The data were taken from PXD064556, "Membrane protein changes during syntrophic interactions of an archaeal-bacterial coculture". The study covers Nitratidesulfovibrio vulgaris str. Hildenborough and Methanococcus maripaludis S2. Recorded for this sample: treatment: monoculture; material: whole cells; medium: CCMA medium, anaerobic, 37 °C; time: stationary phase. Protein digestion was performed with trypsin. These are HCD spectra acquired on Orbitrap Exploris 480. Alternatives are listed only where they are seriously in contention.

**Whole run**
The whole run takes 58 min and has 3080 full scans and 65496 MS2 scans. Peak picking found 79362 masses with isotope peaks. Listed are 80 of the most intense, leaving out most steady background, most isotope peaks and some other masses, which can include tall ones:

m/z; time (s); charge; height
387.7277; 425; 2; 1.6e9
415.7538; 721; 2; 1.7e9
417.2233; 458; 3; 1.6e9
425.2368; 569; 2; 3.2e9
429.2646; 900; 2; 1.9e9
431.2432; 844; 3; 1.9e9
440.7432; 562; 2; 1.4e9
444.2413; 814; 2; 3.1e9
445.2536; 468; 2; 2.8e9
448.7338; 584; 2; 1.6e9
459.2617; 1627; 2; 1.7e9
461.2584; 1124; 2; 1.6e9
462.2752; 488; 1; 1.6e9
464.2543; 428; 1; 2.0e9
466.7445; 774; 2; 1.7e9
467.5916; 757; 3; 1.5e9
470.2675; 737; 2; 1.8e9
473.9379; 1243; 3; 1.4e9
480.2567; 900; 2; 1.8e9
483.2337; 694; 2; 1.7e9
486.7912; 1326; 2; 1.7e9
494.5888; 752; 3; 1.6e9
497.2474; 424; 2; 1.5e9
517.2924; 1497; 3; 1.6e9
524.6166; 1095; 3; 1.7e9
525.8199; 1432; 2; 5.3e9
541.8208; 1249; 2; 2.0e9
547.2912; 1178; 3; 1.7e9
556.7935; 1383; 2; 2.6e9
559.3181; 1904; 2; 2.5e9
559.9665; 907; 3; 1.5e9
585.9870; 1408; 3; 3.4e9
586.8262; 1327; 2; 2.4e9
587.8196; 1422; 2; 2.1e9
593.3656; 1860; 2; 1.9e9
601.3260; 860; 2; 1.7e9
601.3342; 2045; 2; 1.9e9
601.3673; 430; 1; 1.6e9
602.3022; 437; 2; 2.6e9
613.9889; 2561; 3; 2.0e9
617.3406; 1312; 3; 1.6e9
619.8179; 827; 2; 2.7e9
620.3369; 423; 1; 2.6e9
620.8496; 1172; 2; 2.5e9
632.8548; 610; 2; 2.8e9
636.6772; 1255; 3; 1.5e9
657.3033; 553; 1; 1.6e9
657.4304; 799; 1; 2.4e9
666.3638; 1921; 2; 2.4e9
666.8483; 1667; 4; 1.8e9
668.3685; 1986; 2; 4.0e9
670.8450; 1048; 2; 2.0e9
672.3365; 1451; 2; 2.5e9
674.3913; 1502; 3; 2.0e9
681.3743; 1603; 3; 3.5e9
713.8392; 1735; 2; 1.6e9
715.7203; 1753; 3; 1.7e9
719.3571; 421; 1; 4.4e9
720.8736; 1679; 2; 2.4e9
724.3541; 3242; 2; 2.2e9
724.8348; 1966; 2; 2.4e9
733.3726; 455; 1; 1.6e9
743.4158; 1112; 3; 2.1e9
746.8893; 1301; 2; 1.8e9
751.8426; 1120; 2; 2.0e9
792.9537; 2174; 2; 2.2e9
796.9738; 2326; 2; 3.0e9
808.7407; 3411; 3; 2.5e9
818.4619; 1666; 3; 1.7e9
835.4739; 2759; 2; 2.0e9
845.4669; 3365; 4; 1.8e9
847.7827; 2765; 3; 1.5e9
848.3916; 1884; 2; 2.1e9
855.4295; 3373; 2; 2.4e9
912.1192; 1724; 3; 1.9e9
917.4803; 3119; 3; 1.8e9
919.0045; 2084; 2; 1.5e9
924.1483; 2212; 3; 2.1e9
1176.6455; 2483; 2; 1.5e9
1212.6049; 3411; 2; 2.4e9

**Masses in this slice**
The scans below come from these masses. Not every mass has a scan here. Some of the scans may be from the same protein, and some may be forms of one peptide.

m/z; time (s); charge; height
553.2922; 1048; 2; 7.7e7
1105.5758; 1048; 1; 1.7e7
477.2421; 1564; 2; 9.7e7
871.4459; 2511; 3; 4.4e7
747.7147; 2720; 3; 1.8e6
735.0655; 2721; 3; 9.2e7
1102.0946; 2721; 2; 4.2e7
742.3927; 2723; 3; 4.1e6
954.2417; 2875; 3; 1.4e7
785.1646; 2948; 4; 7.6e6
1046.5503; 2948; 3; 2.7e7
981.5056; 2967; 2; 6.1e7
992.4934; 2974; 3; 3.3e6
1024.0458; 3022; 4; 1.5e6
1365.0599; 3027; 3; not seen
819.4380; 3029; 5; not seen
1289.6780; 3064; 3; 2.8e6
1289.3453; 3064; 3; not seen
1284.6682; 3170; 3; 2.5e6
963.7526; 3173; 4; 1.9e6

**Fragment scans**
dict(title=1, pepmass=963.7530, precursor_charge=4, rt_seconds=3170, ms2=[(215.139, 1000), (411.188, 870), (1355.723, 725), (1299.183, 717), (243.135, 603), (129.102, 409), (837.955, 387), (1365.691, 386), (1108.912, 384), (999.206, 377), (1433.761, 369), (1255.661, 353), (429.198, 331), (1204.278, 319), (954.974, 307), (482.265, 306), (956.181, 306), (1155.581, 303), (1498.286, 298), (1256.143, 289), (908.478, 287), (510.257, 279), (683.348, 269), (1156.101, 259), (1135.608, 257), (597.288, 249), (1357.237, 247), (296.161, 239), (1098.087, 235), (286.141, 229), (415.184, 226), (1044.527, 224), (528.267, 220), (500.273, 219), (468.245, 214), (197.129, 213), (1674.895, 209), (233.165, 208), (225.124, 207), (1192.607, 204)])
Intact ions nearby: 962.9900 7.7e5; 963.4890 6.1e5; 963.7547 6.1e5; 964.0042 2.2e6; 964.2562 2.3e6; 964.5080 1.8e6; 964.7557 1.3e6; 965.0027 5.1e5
Marked peaks:
y7	908.478
y9	1135.608
y11	1365.691
y11(2+)	683.348
y14	1674.895
y14(2+)	837.955
y19(2+)	1098.087
y20(2+)	1155.581
y23(2+)	1299.183
y24(2+)	1355.723
y26(2+)	1433.761
y26(3+)	956.181
y27(2+)	1498.286
y27(3+)	999.206
y30(3+)	1108.912
b2	243.135
b4	429.198
b5	528.267
b12	1255.661
y1-H2O	129.102
b2-H2O	225.124
b3-H2O	296.161
b4-H2O	411.188
b5-H2O	510.257
a2	215.139
a5	500.273
internal ADV	286.141
internal ADVE	415.184
Proposed peptide: ELADVESIEGVISSLDGTKYAPIVTENLEEFEKVK
Probability: 0.90
Alternatives: none found

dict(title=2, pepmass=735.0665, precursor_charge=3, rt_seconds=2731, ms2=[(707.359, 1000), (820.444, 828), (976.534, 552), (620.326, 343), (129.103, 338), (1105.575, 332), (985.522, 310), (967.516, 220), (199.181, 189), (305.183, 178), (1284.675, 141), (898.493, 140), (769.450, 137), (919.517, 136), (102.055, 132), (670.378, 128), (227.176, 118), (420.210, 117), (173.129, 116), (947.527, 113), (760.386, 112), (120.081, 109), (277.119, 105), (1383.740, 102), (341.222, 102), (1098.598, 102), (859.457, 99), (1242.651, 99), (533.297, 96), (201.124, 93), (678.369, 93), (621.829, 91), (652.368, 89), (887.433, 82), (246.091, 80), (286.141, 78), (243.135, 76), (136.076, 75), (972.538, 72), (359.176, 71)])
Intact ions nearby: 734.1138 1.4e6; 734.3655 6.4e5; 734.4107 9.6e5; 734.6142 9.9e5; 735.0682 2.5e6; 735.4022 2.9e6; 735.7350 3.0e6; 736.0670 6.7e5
Marked peaks:
y3	305.183
y4	420.210
y5	533.297
y6	620.326
y7	707.359
y8	820.444
y9	919.517
y10	976.534
y11	1105.575
b6	670.378
b7	769.450
b8	898.493
b9	985.522
b10	1098.598
b12	1284.675
b13	1383.740
y1-H2O	129.103
b6-H2O	652.368
b9-H2O	967.516
internal SI-CO	173.129
internal SI	201.124
internal EL	243.135
internal ADV	286.141
imm(E)	102.055
Proposed peptide: LKELADVESIEGVISSLDGTK
Probability: 0.98
Alternatives: none found

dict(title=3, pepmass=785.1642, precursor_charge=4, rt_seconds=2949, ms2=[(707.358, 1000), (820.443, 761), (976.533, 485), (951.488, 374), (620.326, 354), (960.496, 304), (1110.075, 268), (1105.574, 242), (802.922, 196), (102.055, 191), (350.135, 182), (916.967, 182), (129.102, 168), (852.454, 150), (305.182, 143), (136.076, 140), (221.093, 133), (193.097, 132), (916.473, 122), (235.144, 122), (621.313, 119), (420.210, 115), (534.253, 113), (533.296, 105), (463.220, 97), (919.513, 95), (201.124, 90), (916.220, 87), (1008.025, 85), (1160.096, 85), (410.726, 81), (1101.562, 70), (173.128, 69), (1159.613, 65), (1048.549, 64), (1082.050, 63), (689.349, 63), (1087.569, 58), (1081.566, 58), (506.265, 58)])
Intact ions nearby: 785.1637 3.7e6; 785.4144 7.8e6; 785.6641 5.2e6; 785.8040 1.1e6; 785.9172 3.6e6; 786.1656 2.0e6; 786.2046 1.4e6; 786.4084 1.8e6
Relative to scan 2, the neutral mass is about 934.45 Da heavier. Recurring here: that scan's y4, y5, y6, y7, y8, y9, y10 and y11.
Marked peaks:
y3	305.182
y4	420.210
y5	533.296
y6	620.326
y7	707.358
y8	820.443
y8(2+)	410.726
y9	919.513
y10	976.533
y11	1105.574
b2	221.093
b3	350.135
b4	463.220
b5	534.253
b9	1048.549
b14(2+)	802.922
b15(2+)	852.454
b17(2+)	960.496
b19(2+)	1081.566
b20(2+)	1110.075
y1-H2O	129.102
y7-H2O	689.349
y11-H2O	1087.569
b17-H2O(2+)	951.488
b18-H2O(2+)	1008.025
b20-NH3(2+)	1101.562
a2	193.097
a5	506.265
internal SI-CO	173.128
internal SI	201.124
imm(E)	102.055
imm(Y)	136.076
Proposed peptide: GYELASWKLKELADVESIEGVISSLDGTK
Probability: 0.99
Alternatives: none found

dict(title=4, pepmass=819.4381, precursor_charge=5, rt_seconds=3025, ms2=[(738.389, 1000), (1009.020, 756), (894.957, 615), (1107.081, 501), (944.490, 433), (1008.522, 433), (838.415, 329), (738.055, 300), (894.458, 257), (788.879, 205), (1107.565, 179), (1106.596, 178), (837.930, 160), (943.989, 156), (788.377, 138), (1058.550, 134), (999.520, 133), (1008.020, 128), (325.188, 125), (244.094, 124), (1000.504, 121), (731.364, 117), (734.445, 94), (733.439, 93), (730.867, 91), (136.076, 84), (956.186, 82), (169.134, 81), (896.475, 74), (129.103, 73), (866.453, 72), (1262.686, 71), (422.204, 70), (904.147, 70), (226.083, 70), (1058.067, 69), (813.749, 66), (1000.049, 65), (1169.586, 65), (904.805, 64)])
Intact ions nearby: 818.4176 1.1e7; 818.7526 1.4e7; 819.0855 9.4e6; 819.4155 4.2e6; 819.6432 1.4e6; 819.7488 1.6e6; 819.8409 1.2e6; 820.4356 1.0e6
Marked peaks:
y23(3+)	866.453
y24(3+)	904.147
y26(3+)	956.186
y1-H2O	129.103
imm(Y)	136.076
Proposed peptide: LKELADVESIEGVISSLDGTKYAPIVTENLEEFEKVK
Probability: 0.60
Alternatives: none found

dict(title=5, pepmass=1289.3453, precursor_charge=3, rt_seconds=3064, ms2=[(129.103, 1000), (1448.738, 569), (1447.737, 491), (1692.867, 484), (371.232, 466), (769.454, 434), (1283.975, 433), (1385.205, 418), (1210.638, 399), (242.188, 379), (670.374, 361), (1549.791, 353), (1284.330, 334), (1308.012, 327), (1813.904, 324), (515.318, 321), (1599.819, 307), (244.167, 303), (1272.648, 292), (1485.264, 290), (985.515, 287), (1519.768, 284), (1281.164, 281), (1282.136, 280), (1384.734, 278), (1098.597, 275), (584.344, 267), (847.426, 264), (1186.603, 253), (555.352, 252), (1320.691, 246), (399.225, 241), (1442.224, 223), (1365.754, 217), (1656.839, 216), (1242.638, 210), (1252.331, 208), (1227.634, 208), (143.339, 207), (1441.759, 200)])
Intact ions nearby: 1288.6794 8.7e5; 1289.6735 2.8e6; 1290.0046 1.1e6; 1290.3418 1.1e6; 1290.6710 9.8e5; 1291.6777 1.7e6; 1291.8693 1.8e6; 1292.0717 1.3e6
Relative to scan 2, this peptide measures about 1662.84 Da heavier. Shared peaks include that scan's b6, b7, b9 and b10.
Marked peaks:
y12	1447.737
b2	242.188
b3	371.232
b5	555.352
b6	670.374
b7	769.454
b9	985.515
b10	1098.597
b11	1227.634
y1-H2O	129.103
b11-NH3	1210.638
internal LADV	399.225
y12+i	1448.738
Proposed peptide: LKELADVESIEGVISSLDGTKYAPIVTENLEEFEK
Probability: 0.90
Alternatives: none found

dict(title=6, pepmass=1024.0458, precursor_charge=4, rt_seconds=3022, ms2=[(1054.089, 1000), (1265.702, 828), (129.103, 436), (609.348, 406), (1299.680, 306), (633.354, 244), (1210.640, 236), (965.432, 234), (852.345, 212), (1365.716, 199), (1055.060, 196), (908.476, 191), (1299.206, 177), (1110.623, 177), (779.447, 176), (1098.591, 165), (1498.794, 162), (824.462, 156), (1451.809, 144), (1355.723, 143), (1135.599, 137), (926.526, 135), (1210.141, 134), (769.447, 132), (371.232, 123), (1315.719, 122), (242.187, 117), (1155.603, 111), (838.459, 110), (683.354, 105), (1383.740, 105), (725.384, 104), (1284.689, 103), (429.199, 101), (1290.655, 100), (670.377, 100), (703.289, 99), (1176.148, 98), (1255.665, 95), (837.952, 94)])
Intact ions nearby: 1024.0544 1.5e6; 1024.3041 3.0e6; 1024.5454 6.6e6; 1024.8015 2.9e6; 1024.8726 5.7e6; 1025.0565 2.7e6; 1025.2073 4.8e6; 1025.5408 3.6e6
Compared with scan 5, this peptide measures about 227.14 Da heavier. Shared peaks include that scan's b2, b3, b6, b7 and b10.
Marked peaks:
y7	908.476
y9	1135.599
y11	1365.716
y11(2+)	683.354
y14(2+)	837.952
y20(2+)	1155.603
y22(2+)	1255.665
y24(2+)	1355.723
b2	242.187
b3	371.232
b6	670.377
b7	769.447
b10	1098.591
b12	1284.689
b13	1383.740
b23(2+)	1210.141
y1-H2O	129.103
y5-NH3	633.354
y23-NH3(2+)	1290.655
b11-NH3	1210.640
y14(2+)+i	838.459
Proposed peptide: LKELADVESIEGVISSLDGTKYAPIVTENLEEFEKVK
Probability: 0.90
Alternatives: none found
Likely also present: EGIEYEMIPGITSSISVPEIFGIPVTHR, 3+, precursor 1024.54. Ions: b4 429.199, y5 609.348, b7 852.345, y8 926.526, b8 965.432, y11 1265.702, y13 1451.809

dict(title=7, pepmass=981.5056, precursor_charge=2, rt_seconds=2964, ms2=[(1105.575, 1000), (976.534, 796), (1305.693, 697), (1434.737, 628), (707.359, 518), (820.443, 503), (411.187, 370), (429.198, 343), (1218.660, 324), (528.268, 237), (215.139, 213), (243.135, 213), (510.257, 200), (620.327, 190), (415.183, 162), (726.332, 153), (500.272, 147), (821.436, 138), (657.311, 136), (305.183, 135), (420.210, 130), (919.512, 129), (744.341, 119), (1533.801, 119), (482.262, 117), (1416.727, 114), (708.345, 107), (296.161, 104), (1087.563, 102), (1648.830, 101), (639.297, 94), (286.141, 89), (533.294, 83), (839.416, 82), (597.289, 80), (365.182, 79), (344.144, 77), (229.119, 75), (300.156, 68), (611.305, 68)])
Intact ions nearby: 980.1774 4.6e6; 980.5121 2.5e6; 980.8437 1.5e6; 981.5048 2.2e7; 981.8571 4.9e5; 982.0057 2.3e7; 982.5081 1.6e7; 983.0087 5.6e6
Compared with scan 2, the neutral mass is about 241.18 Da lighter. The peaks in common include that scan's y4, y5, y6, y7, y8, y9, y10 and y11. Shifted by that mass: scan 2's b6 to 429.198 (b4 here), b7 to 528.268 (b5 here), b8 to 657.311 (b6 here), b9 to 744.341 (b7 here).
Marked peaks:
y3	305.183
y4	420.210
y5	533.294
y6	620.327
y7	707.359
y8	820.443
y9	919.512
y10	976.534
y11	1105.575
y12	1218.660
y13	1305.693
y14	1434.737
y15	1533.801
y16	1648.830
b2	243.135
b4	429.198
b5	528.268
b6	657.311
b7	744.341
y11-H2O	1087.563
y14-H2O	1416.727
b3-H2O	296.161
b4-H2O	411.187
b5-H2O	510.257
b6-H2O	639.297
b7-H2O	726.332
b8-H2O	839.416
a2	215.139
a5	500.272
internal VE	229.119
internal ADV	286.141
internal LAD	300.156
internal DVE	344.144
internal ADVE	415.183
Proposed peptide: ELADVESIEGVISSLDGTK
Probability: 0.99
Alternatives: none found

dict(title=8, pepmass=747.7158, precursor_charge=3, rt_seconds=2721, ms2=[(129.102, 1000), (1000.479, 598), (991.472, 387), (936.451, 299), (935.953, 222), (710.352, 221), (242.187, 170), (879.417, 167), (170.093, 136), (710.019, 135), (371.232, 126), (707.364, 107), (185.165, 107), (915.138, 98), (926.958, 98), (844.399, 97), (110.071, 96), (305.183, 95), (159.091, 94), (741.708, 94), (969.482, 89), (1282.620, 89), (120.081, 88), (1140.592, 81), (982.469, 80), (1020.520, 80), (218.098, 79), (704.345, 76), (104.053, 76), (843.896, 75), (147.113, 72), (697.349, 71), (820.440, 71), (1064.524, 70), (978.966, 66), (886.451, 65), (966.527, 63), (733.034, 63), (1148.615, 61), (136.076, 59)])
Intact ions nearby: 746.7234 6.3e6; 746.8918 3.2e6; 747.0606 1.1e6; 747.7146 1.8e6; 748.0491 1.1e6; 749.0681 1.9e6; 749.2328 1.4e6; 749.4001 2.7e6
Relative to scan 2, this peptide measures about 37.95 Da heavier. Recurring here: that scan's y3, y7 and y8. Shifted by that mass: that scan's b8 to 936.451.
Marked peaks:
y1	147.113
y3	305.183
y7	707.364
y8	820.440
y16(2+)	843.896
y17(2+)	879.417
y18(2+)	935.953
y19(2+)	1000.479
y20(2+)	1064.524
y20(3+)	710.019
b2	242.187
b3	371.232
b8	936.451
y1-H2O	129.102
y18-H2O(2+)	926.958
y19-H2O(2+)	991.472
prec-H2O(3+)	741.708
y20(3+)+i	710.352
y16(2+)+i	844.399
Proposed peptide: LKELADVESIEGVISSLDGTK plus a potassium ion in place of a proton (+37.956 Da), site not determined
Probability: 0.90
Alternatives: none found

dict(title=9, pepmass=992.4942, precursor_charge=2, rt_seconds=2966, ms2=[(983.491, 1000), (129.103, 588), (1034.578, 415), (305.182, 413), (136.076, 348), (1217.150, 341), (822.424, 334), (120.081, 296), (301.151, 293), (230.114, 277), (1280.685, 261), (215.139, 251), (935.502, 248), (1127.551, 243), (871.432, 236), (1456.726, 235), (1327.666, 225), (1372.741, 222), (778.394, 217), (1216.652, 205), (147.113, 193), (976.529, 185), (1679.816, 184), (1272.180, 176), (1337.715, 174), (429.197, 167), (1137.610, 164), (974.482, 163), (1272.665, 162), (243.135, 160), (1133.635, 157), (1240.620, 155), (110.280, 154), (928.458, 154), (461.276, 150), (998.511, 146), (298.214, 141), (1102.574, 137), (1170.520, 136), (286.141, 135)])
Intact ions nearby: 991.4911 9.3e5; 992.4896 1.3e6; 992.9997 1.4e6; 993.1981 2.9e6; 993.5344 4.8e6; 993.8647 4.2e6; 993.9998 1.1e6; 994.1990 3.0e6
Against scan 7, the neutral mass is about 21.98 Da heavier. The peaks in common include scan 7's b2, b4, y3 and y10. Shifted by that mass: scan 7's y11 to 1127.551, y12 to 1240.620, y13 to 1327.666, y14 to 1456.726.
Marked peaks:
y1	147.113
y3	305.182
y10	976.529
y11	1127.551
y12	1240.620
y13	1327.666
y14	1456.726
y15(2+)	778.394
y17(2+)	871.432
b2	243.135
b4	429.197
b16	1679.816
y1-H2O	129.103
a2	215.139
prec-H2O(2+)	983.491
internal ADV	286.141
Proposed peptide: ELADVESIEGVISSLDGTK + a sodium ion in place of a proton (+21.982 Da) (site open)
Probability: 0.90
Alternatives: none found

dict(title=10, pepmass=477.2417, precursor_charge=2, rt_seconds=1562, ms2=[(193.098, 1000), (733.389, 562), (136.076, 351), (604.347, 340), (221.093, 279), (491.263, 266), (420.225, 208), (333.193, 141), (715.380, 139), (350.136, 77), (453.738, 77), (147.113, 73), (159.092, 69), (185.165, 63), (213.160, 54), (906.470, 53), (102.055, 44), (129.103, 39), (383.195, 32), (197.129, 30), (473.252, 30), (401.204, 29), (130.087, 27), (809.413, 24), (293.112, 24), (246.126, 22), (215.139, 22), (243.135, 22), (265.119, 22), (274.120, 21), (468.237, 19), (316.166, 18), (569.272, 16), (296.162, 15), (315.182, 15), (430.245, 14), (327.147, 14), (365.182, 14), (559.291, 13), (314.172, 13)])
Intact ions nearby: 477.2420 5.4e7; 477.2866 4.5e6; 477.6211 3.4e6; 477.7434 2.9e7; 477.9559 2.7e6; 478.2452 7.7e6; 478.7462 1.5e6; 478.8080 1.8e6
Marked peaks:
y1	147.113
y2	333.193
y3	420.225
y4	491.263
y5	604.347
y6	733.389
b2	221.093
b3	350.136
y1-H2O	129.103
y1-NH3	130.087
y2-H2O	315.182
y2-NH3	316.166
y4-H2O	473.252
y6-H2O	715.380
a2	193.098
prec-H2O(2+)	468.237
internal EL-CO	215.139
internal EL	243.135
internal SW-CO	246.126
internal YE-CO	265.119
internal SW	274.120
internal YE	293.112
internal ELA-H2O	296.162
internal ELA	314.172
internal ELAS	401.204
imm(E)	102.055
imm(Y)	136.076
imm(W)	159.092
Proposed peptide: GYELASWK
Probability: 0.99
Alternatives: none found

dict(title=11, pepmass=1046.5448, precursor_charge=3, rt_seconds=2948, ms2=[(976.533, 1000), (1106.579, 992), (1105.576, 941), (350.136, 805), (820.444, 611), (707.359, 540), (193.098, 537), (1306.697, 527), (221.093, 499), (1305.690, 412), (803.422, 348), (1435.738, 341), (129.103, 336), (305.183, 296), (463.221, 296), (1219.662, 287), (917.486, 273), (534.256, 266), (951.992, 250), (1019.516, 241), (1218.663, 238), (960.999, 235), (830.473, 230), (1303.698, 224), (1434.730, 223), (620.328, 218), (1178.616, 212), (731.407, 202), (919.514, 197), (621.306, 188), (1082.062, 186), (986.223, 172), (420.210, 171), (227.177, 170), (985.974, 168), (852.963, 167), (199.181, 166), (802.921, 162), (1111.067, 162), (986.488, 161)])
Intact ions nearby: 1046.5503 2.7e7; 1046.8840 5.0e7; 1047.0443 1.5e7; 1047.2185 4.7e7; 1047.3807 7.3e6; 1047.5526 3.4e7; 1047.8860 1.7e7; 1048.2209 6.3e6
Same neutral mass as scan 3, in a different charge state and at about the same time. Shared peaks include scan 3's y3, y4, y6, y7, y8, y9, y10 and y11.
Marked peaks:
y3	305.183
y4	420.210
y6	620.328
y7	707.359
y8	820.444
y9	919.514
y10	976.533
y11	1105.576
y12	1218.663
y14	1434.730
b2	221.093
b3	350.136
b4	463.221
b5	534.256
b11	1305.690
b14(2+)	802.921
y1-H2O	129.103
y8-NH3	803.422
a2	193.098
y11+i	1106.579
y12+i	1219.662
b11+i	1306.697
y14+i	1435.738
Proposed peptide: GYELASWKLKELADVESIEGVISSLDGTK
Probability: 0.99
Alternatives: none found

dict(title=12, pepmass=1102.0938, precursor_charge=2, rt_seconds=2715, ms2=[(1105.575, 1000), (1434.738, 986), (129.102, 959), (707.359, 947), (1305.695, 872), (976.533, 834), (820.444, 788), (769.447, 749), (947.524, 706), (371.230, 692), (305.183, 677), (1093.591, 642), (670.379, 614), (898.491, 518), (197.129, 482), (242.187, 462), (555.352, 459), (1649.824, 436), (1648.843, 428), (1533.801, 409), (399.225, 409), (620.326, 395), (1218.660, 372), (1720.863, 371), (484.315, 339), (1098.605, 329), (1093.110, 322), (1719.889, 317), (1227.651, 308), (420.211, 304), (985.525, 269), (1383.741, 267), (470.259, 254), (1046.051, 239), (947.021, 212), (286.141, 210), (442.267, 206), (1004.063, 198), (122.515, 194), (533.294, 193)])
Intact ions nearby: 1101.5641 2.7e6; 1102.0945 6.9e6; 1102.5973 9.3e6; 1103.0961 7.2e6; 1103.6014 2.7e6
Same neutral mass as scan 2, in a different charge state and at about the same time. Shared peaks include scan 2's y3, y4, y5, y6, y7, y8, y10 and y11.
Marked peaks:
y3	305.183
y4	420.211
y5	533.294
y6	620.326
y7	707.359
y8	820.444
y10	976.533
y11	1105.575
y12	1218.660
y13	1305.695
y14	1434.738
y15	1533.801
y16	1648.843
b2	242.187
b3	371.230
b4	484.315
b5	555.352
b6	670.379
b7	769.447
b8	898.491
b9	985.525
b10	1098.605
b11	1227.651
b13	1383.741
y1-H2O	129.102
internal ADV	286.141
internal LADV	399.225
internal KELA	442.267
Proposed peptide: LKELADVESIEGVISSLDGTK
Probability: 0.99
Alternatives: none found

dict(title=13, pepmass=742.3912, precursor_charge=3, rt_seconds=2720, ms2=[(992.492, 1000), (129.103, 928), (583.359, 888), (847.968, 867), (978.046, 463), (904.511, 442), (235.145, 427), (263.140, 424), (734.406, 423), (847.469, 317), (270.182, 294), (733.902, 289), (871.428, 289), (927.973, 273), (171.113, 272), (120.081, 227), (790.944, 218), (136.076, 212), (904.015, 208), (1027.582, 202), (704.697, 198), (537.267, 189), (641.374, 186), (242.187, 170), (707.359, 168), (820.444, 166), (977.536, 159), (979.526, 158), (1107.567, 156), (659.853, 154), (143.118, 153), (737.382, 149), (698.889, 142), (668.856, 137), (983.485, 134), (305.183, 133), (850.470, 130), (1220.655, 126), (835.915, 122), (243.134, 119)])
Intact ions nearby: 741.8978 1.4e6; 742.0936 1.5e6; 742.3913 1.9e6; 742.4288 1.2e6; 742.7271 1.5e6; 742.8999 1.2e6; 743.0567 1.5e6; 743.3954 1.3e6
Marked peaks:
y3	305.183
y7	707.359
y8	820.444
y16(2+)	835.915
y17(2+)	871.428
y18(2+)	927.973
y19(2+)	992.492
y20(3+)	704.697
b2	242.187
y1-H2O	129.103
y19-H2O(2+)	983.485
internal GVI	270.182
Proposed peptide: LKELADVESIEGVISSLDGTK plus a sodium ion in place of a proton (+21.982 Da), site not determined
Probability: 0.40
Alternatives: none found

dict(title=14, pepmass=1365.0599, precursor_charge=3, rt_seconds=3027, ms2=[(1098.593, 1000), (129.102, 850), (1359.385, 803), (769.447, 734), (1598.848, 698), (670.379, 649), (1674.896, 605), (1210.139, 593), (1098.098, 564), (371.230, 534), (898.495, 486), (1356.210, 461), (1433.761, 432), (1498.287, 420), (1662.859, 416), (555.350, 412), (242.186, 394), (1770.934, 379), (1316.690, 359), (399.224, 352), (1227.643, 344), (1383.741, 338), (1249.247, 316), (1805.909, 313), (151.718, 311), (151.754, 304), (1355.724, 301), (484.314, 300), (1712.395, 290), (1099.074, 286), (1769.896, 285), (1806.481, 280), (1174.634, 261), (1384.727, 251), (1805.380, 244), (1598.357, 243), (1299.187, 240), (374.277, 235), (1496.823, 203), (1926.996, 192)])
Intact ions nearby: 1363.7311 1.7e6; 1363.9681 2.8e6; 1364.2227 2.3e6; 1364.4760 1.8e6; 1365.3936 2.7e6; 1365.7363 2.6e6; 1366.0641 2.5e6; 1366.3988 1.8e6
Same neutral mass as scan 6, at another charge and at about the same time. The peaks in common include scan 6's b2, b3, b6, b7, b10, b13, b23(2+) and y24(2+).
Marked peaks:
y3	374.277
y14	1674.896
y19(2+)	1098.098
y23(2+)	1299.187
y24(2+)	1355.724
y26(2+)	1433.761
y27(2+)	1498.287
y29(2+)	1598.357
y30(2+)	1662.859
y31(2+)	1712.395
y32(2+)	1769.896
b2	242.186
b3	371.230
b4	484.314
b5	555.350
b6	670.379
b7	769.447
b8	898.495
b10	1098.593
b11	1227.643
b13	1383.741
b14	1496.823
b22(2+)	1174.634
b23(2+)	1210.139
y1-H2O	129.102
b26-NH3(2+)	1356.210
prec-NH3(3+)	1359.385
internal LADV	399.224
y29(2+)+i	1598.848
Proposed peptide: LKELADVESIEGVISSLDGTKYAPIVTENLEEFEKVK
Probability: 0.90
Alternatives: none found

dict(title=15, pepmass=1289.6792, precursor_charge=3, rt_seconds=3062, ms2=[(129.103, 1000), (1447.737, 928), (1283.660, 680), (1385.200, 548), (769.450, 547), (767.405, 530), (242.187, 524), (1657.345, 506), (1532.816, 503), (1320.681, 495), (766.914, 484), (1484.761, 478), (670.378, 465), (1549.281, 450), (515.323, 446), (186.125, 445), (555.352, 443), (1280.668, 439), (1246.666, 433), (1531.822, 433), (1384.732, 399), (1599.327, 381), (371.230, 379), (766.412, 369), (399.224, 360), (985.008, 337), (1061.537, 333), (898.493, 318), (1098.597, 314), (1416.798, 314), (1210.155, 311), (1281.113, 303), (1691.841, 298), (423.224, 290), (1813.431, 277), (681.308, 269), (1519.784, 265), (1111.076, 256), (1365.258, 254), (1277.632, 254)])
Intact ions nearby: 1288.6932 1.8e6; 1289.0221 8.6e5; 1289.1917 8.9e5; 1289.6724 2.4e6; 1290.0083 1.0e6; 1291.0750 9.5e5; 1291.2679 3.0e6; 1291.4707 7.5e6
Marked peaks:
y3	423.224
y5	681.308
y12	1447.737
y27(2+)	1484.761
y28(2+)	1549.281
y31(2+)	1691.841
b2	242.187
b3	371.230
b5	555.352
b6	670.378
b7	769.450
b8	898.493
b10	1098.597
y1-H2O	129.103
prec-NH3(3+)	1283.660
internal LADV	399.224
Proposed peptide: LKELADVESIEGVISSLDGTKYAPIVTENLEEFEK at M+1
Probability: 0.90
Alternatives: none found

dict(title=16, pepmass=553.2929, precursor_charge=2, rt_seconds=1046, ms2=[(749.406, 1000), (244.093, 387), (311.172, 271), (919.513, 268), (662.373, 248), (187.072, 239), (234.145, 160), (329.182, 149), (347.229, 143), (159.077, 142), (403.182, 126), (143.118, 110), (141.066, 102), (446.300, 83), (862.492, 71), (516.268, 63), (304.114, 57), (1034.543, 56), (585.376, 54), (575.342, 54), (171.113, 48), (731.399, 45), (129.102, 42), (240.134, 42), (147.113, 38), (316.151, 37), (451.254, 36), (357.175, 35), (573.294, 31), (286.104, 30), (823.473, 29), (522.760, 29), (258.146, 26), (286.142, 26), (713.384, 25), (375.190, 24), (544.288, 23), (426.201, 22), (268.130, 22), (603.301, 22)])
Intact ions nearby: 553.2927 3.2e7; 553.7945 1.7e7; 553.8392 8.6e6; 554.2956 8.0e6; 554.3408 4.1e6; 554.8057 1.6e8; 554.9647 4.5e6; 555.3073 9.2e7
Marked peaks:
y1	147.113
y2	234.145
y3	347.229
y4	446.300
y5	575.342
y6	662.373
y7	749.406
y8	862.492
y9	919.513
y10	1034.543
b2	187.072
b3	244.093
b4	357.175
y1-H2O	129.102
y7-H2O	731.399
y9-H2O(2+)	451.254
b5-H2O	426.201
a2	159.077
a4	329.182
prec-H2O(2+)	544.288
internal GL-CO	143.118
internal GL	171.113
internal GLS-H2O	240.134
internal GLS	258.146
internal SSE-H2O	286.104
internal DGL	286.142
internal SSE	304.114
internal SEV	316.151
internal SSEV	403.182
Proposed peptide: ADGLSSEVISK
Probability: 0.99
Alternatives: none found

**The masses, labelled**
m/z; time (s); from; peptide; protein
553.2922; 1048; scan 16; ADGLSSEVISK; atpC
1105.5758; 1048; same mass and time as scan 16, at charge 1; ADGLSSEVISK; atpC
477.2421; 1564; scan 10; GYELASWK; atpC
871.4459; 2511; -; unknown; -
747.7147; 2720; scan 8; LKELADVESIEGVISSLDGTK with a potassium ion in place of a proton (+37.956 Da) (unlocalised); atpC
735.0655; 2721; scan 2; LKELADVESIEGVISSLDGTK; atpC
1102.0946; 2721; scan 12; LKELADVESIEGVISSLDGTK; atpC
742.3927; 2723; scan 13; LKELADVESIEGVISSLDGTK, carrying a sodium ion in place of a proton (+21.982 Da) at an undetermined site (only a guess); atpC, if the peptide is right
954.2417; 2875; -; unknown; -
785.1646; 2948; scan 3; GYELASWKLKELADVESIEGVISSLDGTK; atpC
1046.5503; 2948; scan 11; GYELASWKLKELADVESIEGVISSLDGTK; atpC
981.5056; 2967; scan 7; ELADVESIEGVISSLDGTK; atpC
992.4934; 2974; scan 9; ELADVESIEGVISSLDGTK + a sodium ion in place of a proton (+21.982 Da) (site open); atpC
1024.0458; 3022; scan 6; LKELADVESIEGVISSLDGTKYAPIVTENLEEFEKVK; atpC
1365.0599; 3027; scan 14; LKELADVESIEGVISSLDGTKYAPIVTENLEEFEKVK; atpC
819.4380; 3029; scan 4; LKELADVESIEGVISSLDGTKYAPIVTENLEEFEKVK (uncertain); atpC, if the peptide is right
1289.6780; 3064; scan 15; LKELADVESIEGVISSLDGTKYAPIVTENLEEFEK at M+1; atpC
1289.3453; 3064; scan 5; LKELADVESIEGVISSLDGTKYAPIVTENLEEFEK; atpC
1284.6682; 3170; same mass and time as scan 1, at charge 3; ELADVESIEGVISSLDGTKYAPIVTENLEEFEKVK; atpC
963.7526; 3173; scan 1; ELADVESIEGVISSLDGTKYAPIVTENLEEFEKVK; atpC

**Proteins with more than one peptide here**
- Scans 1, 2, 3, 5, 6, 7, 8, 9, 10, 11, 12, 14, 15 and 16: 8 peptides of A-type ATP synthase subunit C (atpC, Q6LYE9). These scans cover residues 264-274 and 280-324 of its 391 residues. Scans 4 and 13 may belong here too.